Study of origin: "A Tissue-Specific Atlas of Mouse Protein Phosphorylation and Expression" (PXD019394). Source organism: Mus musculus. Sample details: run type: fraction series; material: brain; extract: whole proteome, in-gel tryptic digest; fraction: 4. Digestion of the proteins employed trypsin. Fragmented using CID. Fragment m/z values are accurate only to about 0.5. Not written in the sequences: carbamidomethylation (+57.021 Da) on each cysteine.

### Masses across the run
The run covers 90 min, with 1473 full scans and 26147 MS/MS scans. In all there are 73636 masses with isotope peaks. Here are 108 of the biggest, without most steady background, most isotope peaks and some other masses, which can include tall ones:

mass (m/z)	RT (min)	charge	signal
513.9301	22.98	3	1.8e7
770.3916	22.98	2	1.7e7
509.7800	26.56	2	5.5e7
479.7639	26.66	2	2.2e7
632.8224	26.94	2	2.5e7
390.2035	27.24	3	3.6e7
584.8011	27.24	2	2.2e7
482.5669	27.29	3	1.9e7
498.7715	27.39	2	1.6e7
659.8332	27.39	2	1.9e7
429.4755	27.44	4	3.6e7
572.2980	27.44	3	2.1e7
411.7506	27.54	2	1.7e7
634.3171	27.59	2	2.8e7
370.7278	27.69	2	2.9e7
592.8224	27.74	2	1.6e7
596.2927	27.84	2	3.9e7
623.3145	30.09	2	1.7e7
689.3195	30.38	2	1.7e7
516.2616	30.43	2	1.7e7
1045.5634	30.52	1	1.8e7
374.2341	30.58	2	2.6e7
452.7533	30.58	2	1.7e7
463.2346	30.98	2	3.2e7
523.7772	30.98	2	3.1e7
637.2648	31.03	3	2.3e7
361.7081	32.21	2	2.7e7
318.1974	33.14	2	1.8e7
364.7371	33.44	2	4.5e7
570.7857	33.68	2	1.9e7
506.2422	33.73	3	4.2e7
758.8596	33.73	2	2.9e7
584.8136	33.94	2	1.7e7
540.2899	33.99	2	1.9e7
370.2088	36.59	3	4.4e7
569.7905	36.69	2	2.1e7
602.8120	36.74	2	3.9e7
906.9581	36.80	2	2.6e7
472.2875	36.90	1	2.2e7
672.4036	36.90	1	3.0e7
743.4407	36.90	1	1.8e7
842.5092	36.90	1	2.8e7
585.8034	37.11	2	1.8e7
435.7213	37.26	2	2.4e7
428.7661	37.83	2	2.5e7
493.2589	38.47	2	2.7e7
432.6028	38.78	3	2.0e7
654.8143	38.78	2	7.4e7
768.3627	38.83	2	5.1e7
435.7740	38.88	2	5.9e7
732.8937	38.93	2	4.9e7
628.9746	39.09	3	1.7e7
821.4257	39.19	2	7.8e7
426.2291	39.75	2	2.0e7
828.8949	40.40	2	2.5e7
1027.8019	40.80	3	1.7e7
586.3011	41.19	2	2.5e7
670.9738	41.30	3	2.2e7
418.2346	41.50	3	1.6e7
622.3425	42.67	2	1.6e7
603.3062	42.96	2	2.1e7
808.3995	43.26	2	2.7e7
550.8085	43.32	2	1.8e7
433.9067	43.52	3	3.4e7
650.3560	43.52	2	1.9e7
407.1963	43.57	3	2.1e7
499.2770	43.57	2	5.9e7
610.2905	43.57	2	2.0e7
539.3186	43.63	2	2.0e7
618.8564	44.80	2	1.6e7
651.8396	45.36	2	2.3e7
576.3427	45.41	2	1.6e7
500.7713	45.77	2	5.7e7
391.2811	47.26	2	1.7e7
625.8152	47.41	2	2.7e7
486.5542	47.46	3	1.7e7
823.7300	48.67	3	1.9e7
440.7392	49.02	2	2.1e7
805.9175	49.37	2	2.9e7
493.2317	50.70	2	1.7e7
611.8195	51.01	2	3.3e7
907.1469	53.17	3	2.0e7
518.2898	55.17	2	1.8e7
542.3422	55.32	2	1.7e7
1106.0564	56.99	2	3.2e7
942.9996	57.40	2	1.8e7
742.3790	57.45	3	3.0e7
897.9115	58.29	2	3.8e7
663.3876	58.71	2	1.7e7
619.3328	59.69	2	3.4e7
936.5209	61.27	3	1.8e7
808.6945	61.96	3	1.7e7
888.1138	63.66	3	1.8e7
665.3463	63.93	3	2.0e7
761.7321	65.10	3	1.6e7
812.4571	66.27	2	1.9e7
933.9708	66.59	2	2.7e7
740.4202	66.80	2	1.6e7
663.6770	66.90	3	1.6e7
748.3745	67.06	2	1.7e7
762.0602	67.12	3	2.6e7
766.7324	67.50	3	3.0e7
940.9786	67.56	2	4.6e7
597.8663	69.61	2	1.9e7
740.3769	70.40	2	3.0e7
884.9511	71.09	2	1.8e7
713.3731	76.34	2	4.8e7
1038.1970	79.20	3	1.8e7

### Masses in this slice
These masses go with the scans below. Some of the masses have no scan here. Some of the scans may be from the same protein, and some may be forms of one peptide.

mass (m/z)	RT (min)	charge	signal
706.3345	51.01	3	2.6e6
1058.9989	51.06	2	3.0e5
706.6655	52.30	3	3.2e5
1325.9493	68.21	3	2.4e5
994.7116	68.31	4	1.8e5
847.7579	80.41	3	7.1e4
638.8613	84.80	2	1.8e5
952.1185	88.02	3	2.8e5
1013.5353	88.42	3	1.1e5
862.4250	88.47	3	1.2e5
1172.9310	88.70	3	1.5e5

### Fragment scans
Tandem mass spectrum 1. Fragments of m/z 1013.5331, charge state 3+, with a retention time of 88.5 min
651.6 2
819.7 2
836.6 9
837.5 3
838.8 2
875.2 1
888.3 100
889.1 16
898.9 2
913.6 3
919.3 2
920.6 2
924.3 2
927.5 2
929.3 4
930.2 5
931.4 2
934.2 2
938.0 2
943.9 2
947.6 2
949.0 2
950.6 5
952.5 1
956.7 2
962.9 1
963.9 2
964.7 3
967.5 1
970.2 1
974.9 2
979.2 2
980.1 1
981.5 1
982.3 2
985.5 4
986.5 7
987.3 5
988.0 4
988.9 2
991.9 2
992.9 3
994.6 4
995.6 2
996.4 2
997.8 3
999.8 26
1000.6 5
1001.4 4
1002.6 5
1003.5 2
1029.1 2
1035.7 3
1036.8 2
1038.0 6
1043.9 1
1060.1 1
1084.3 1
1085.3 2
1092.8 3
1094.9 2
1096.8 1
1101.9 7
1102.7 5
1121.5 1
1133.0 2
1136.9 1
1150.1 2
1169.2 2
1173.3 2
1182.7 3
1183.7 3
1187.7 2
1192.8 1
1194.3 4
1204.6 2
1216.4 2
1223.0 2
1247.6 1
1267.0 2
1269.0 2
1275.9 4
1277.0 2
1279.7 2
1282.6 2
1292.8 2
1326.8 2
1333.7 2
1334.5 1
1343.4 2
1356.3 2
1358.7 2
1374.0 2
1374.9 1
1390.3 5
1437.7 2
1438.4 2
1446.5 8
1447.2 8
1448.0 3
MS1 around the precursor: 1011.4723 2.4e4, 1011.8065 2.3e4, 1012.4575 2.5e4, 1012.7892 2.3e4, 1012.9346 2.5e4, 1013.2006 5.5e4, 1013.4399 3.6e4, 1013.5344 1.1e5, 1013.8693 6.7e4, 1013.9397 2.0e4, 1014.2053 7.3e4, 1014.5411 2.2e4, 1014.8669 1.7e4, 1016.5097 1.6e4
Shortlist: no peptide assigned

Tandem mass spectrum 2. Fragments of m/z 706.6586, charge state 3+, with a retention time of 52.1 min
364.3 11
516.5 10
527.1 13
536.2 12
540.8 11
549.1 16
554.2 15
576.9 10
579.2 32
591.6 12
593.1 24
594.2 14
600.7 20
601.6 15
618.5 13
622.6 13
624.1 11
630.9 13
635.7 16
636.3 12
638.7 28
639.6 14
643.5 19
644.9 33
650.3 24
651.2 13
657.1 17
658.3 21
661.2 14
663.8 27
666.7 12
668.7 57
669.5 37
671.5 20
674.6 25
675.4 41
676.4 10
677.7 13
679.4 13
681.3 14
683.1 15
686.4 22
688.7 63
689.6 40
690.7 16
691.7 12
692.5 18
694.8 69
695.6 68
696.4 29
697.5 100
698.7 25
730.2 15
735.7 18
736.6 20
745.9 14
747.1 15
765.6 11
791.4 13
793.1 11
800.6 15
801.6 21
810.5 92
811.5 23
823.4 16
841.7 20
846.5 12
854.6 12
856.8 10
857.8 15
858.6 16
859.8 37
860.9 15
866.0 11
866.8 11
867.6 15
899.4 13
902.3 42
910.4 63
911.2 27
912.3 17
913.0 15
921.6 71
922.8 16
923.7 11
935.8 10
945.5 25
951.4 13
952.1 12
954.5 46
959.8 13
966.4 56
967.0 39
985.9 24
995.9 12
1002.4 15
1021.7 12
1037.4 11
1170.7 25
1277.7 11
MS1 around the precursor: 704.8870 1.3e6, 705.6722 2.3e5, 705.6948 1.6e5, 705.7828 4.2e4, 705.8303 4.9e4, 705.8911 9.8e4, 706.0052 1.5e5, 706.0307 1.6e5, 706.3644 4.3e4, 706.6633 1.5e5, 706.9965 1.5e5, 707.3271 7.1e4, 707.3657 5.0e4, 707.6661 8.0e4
Shortlist:
* NPSTVEVFDLAQSN[Deamidated]SEHSR - 0.35
* none of these - 0.65
What each peak is:
- 668.7: y18(3+)
- 694.8: b13(2+)
- 730.2: y6
- 745.9: y13(2+)
- 810.5: y14(2+)
- 859.8: y15(2+)
- 910.4: y16(2+)
- 945.5: y8
- 1002.4: y18(2+)

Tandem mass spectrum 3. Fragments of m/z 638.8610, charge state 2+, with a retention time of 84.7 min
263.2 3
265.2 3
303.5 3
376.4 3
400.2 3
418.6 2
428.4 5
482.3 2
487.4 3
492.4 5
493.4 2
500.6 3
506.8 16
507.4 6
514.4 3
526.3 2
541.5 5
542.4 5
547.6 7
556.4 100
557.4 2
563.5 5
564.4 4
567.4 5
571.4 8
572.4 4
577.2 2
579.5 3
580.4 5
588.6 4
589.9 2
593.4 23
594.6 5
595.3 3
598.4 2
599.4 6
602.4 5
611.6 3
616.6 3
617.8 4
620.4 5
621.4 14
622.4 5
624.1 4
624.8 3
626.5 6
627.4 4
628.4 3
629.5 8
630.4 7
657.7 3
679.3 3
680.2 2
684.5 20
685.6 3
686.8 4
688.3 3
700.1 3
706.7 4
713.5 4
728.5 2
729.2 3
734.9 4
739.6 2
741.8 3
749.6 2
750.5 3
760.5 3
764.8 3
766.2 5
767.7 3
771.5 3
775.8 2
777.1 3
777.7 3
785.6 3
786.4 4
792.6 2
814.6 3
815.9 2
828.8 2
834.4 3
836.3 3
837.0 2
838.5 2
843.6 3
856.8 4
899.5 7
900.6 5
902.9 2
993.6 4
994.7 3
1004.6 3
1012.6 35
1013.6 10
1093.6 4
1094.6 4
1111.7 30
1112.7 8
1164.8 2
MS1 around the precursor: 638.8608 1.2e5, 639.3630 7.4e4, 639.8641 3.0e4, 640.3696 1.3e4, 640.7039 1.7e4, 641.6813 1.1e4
Shortlist:
* LAVSEALTNLVF - 0.99
What each peak is:
- 265.2: y2
- 482.3: b5-H2O
- 492.4: y4
- 571.4: b6
- 572.4: b6 iso1
- 593.4: y5
- 684.5: b7
- 685.6: b7 iso1
- 760.5: y7-NH3
- 899.5: b9
- 900.6: b9 iso1
- 993.6: y9
- 1012.6: b10
- 1013.6: b10 iso1
- 1094.6: b11-NH3
- 1111.7: b11
- 1112.7: b11 iso1

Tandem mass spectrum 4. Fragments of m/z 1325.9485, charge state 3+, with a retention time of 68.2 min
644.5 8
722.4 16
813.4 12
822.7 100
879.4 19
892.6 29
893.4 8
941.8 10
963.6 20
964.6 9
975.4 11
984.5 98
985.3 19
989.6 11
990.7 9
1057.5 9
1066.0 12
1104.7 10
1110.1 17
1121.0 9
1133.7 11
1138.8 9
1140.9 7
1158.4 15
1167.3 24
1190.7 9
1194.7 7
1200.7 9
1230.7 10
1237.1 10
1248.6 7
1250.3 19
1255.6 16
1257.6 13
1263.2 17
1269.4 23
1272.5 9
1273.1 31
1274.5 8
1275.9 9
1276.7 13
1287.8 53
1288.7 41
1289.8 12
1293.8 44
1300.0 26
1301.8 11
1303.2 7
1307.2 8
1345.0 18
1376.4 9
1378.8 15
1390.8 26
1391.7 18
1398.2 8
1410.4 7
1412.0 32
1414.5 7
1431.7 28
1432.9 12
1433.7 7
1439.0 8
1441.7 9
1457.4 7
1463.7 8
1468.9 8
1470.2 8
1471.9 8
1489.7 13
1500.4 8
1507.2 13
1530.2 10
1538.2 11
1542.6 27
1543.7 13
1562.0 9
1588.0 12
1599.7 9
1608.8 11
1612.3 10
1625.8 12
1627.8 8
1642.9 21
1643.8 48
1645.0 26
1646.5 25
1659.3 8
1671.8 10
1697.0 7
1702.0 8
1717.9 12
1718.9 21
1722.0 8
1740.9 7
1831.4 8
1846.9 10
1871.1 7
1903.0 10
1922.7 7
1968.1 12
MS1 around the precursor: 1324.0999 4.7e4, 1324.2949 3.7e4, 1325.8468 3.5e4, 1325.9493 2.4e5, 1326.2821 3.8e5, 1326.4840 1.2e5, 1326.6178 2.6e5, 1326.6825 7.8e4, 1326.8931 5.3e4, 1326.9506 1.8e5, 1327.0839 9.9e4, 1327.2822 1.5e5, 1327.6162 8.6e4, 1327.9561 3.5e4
Shortlist:
* GLVPLHWADDDGNPTEQYPLNPN[Deamidated]GSPGGIAGICSQDGR - 0.95
What each peak is:
- 644.5: y13(2+)
- 722.4: y6
- 822.7: y17(2+)
- 892.6: y8
- 893.4: y8 iso1
- 963.6: y9
- 964.6: y9 iso1
- 984.5: y20(2+)
- 989.6: b9
- 990.7: b9 iso1
- 1066.0: y21(2+)
- 1104.7: b10
- 1110.1: b20(2+)
- 1133.7: y11
- 1167.3: b21(2+)
- 1190.7: y12
- 1194.7: y23(2+)
- 1273.1: b23(2+)
- 1276.7: b12
- 1287.8: y13
- 1288.7: y13 iso1
- 1293.8: y25(2+)
- 1301.8: b24(2+)
- 1307.2: y37(3+)
- 1390.8: b13
- 1391.7: b13 iso1
- 1431.7: y15
- 1432.9: y15 iso1
- 1507.2: b29(2+)
- 1627.8: b32(2+)
- 1643.8: y17
- 1717.9: b16
- 1740.9: y18-NH3
- 1871.1: y19
- 1968.1: y20

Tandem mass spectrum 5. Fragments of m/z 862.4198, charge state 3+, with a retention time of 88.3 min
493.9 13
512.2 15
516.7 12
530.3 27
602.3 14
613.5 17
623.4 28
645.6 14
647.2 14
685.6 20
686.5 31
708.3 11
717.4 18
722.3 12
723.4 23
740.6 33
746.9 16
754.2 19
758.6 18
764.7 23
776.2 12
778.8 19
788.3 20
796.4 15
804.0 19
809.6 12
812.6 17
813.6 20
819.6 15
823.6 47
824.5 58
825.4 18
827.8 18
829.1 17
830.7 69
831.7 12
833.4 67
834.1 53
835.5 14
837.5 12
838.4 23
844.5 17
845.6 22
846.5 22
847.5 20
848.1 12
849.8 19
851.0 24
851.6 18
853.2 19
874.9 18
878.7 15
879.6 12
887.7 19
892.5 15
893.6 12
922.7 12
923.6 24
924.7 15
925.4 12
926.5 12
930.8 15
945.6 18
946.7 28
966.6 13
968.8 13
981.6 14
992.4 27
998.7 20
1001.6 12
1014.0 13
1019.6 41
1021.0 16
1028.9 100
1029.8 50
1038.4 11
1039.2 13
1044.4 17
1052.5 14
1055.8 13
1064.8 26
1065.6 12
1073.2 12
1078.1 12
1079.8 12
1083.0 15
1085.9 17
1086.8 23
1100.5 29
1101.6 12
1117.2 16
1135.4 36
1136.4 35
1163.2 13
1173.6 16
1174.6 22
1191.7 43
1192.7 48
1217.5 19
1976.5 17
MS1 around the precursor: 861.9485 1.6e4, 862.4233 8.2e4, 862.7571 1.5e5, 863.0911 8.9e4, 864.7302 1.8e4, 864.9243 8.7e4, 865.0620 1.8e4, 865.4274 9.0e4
Shortlist:
* TGQGDAPLT[Phospho]PPTPVDLDLDWVLGK - 0.75
* TGQGDAPLTPPT[Phospho]PVDLDLDWVLGK - 0.15
Localization is not certain.
What each peak is, assuming the first:
- 530.3: b6
- 685.6: y12(2+)
- 717.4: y6
- 723.4: b8-NH3
- 740.6: b8
- 764.7: b15(2+)
- 813.6: y7-NH3
- 823.6: b9-H3PO4
- 830.7: y7
- 831.7: y7 iso1
- 833.4: y15(2+)
- 878.7: b17(2+)
- 923.6: y16(2+)
- 945.6: y8
- 1001.6: b10-NH3
- 1028.9: y18(2+)
- 1085.9: b20(2+)
- 1135.4: b21(2+)
- 1173.6: y10
- 1191.7: b22(2+)

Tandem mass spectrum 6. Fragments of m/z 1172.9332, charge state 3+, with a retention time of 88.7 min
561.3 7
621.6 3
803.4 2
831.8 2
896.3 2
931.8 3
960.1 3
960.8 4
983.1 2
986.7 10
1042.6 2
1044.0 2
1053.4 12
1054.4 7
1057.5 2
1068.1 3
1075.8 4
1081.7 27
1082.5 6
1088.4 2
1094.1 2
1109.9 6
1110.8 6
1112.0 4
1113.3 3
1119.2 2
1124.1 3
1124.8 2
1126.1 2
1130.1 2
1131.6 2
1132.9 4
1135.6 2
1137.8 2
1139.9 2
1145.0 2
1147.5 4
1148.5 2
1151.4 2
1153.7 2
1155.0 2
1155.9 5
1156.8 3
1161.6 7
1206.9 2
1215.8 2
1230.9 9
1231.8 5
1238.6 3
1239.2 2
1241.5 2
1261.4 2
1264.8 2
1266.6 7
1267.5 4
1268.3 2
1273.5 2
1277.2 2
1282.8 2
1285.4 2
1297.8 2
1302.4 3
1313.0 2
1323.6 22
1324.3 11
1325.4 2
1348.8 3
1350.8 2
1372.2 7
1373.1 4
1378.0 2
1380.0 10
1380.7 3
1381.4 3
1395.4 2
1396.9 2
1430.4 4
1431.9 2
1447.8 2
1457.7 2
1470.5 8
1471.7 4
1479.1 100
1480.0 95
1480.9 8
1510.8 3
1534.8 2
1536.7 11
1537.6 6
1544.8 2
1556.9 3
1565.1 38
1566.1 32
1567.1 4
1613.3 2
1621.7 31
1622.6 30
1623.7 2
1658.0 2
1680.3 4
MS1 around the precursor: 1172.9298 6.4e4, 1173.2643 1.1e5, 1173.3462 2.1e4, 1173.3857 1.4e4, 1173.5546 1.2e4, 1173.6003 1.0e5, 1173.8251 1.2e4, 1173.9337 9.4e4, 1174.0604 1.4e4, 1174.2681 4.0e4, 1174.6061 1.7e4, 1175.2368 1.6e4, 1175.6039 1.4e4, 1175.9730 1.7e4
Shortlist:
* FQLGDPTLNALEIWGAEYQESNALLLRPSDR - 0.99
What each peak is:
- 561.3: b5
- 960.1: y17(2+)
- 1053.4: y18(2+)
- 1081.7: y29(3+)
- 1230.9: y21(2+)
- 1323.6: y23(2+)
- 1380.0: y24(2+)
- 1430.4: y25(2+)
- 1479.1: y26(2+)
- 1536.7: y27(2+)
- 1565.1: y28(2+)
- 1621.7: y29(2+)

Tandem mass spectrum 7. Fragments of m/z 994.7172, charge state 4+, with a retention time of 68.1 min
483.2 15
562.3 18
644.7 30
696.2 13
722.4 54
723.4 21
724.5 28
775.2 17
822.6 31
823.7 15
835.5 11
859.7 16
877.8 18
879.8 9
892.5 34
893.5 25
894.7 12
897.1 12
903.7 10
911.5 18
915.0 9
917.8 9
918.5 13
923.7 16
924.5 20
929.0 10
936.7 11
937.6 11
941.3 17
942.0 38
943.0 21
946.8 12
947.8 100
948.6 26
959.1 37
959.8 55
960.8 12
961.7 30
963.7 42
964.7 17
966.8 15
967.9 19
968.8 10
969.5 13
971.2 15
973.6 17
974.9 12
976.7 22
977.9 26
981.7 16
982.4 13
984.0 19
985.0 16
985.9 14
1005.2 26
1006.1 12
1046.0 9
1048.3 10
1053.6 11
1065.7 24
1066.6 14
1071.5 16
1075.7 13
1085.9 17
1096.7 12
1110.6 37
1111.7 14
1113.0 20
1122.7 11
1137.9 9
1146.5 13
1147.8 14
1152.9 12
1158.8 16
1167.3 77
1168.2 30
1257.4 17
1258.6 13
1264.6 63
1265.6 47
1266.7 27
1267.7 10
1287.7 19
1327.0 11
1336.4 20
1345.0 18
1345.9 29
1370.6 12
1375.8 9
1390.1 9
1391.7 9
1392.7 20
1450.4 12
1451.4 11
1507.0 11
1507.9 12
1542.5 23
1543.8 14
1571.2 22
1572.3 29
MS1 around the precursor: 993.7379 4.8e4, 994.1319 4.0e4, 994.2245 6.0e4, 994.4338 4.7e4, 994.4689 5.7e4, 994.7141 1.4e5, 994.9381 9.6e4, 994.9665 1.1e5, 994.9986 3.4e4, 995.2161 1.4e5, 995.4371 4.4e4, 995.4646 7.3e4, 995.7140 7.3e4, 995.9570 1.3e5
The same neutral mass as scan 4, at another charge and at about the same time. A modification may sit on another residue here, which would move the fragments between the two sites. The peaks in common include scan 4's b21(2+), y6, y8, y9, y13, y13(2+), y20(2+) and y21(2+).
Shortlist:
* GLVPLHWADDDGN[Deamidated]PTEQYPLNPNGSPGGIAGICSQDGR - 0.65
* GLVPLHWADDDGNPTEQYPLNPN[Deamidated]GSPGGIAGICSQDGR - 0.15
* GLVPLHWADDDGNPTEQYPLNPNGSPGGIAGICSQDGR as its M+1 isotope - 0.10
* none of these - 0.10
The 1 Da shift has two readings: isotope or deamidation.
What each peak is, assuming the first:
- 562.3: y5
- 644.7: y13(2+)
- 722.4: y6
- 723.4: y6 iso1
- 835.5: y7
- 892.5: y8
- 893.5: y8 iso1
- 963.7: y9
- 964.7: y9 iso1
- 984.0: y20(2+)
- 1065.7: y21(2+)
- 1110.6: b20(2+)
- 1167.3: b21(2+)
- 1287.7: y13
- 1391.7: b13

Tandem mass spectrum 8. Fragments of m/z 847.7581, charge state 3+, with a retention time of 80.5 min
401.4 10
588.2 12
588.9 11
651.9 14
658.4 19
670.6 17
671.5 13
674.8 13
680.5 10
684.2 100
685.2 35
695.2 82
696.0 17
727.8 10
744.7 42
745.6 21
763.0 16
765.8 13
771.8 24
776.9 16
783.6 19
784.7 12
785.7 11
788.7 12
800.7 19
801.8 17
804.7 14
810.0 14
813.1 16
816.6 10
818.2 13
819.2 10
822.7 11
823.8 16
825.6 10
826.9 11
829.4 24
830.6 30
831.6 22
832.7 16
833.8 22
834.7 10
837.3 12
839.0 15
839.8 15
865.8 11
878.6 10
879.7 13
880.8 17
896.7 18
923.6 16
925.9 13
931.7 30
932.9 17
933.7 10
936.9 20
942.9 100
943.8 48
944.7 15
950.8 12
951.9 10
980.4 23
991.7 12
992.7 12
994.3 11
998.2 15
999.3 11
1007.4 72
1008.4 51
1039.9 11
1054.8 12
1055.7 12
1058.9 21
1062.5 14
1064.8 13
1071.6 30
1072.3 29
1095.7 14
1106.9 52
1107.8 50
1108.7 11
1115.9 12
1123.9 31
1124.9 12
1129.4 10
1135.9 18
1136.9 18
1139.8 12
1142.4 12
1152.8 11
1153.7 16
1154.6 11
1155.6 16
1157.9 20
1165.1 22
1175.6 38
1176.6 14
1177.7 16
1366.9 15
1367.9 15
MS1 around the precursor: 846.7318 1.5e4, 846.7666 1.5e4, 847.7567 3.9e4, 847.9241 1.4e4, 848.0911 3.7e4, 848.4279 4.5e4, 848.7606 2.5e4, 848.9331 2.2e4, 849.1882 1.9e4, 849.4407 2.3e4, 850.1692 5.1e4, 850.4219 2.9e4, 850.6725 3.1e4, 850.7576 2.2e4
Shortlist: no reliable match

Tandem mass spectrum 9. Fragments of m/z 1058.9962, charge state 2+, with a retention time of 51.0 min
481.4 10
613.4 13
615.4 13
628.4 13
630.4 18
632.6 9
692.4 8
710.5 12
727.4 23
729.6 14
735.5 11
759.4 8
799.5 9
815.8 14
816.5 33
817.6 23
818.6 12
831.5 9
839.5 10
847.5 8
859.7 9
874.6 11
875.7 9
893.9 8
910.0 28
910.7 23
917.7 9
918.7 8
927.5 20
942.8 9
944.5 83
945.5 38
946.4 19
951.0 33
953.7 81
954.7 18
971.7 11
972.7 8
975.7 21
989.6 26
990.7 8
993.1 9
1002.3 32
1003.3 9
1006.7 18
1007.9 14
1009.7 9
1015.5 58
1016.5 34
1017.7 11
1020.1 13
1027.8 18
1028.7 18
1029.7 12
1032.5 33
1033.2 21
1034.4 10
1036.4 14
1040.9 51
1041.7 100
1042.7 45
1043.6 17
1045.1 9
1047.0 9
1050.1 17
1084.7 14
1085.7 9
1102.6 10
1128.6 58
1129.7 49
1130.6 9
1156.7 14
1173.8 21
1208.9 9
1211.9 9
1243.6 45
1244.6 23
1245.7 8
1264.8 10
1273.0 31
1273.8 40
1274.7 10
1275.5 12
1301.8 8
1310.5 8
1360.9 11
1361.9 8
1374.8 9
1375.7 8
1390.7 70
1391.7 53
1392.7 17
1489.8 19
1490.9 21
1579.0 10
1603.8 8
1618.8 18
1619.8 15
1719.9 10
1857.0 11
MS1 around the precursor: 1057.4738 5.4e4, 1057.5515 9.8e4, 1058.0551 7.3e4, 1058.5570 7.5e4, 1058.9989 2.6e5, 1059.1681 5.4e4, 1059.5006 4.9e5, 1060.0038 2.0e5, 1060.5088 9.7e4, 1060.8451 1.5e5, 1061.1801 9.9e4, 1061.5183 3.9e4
Shortlist:
* NPSTVEVFDLAQSNSEHSR - 0.99
What each peak is:
- 481.4: b5-H2O
- 615.4: y5
- 628.4: b6
- 727.4: b7
- 816.5: y7
- 817.6: y7 iso1
- 874.6: b8
- 910.0: y16(2+)
- 927.5: y8-NH3
- 944.5: y8
- 945.5: y8 iso1
- 953.7: y17(2+)
- 989.6: b9
- 990.7: b9 iso1
- 1002.3: y18(2+)
- 1015.5: y9
- 1016.5: y9 iso1
- 1050.1: prec-H2O(2+)
- 1102.6: b10
- 1128.6: y10
- 1129.7: y10 iso1
- 1156.7: b11-NH3
- 1173.8: b11
- 1243.6: y11
- 1244.6: y11 iso1
- 1301.8: b12
- 1390.7: y12
- 1391.7: y12 iso1
- 1489.8: y13
- 1490.9: y13 iso1
- 1618.8: y14
- 1619.8: y14 iso1

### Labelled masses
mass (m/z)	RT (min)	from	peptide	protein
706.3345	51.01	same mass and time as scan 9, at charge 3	NPSTVEVFDLAQSNSEHSR	Pfas
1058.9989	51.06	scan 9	NPSTVEVFDLAQSNSEHSR	Pfas
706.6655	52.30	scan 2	NPSTVEVFDLAQSN[Deamidated]SEHSR (only a guess)	Pfas, if the peptide is right
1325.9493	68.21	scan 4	GLVPLHWADDDGNPTEQYPLNPN[Deamidated]GSPGGIAGICSQDGR	Pfas
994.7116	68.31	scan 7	GLVPLHWADDDGN[Deamidated]PTEQYPLNPNGSPGGIAGICSQDGR (uncertain)	Pfas
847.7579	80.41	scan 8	not assigned	-
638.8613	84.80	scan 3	LAVSEALTNLVF	Pfas
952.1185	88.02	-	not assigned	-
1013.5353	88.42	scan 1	not assigned	-
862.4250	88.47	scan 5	TGQGDAPLT[Phospho]PPTPVDLDLDWVLGK (site uncertain)	Pfas
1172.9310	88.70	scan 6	FQLGDPTLNALEIWGAEYQESNALLLRPSDR	Pfas

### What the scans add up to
- Scans 3, 4, 5, 6, 7 and 9: 5 peptides of Phosphoribosylformylglycinamidine synthase (Pfas, Q5SUR0). These scans cover residues 213-231, 542-572, 611-634, 741-752 and 1252-1289 of its 1337 residues. Scan 2 may belong here too.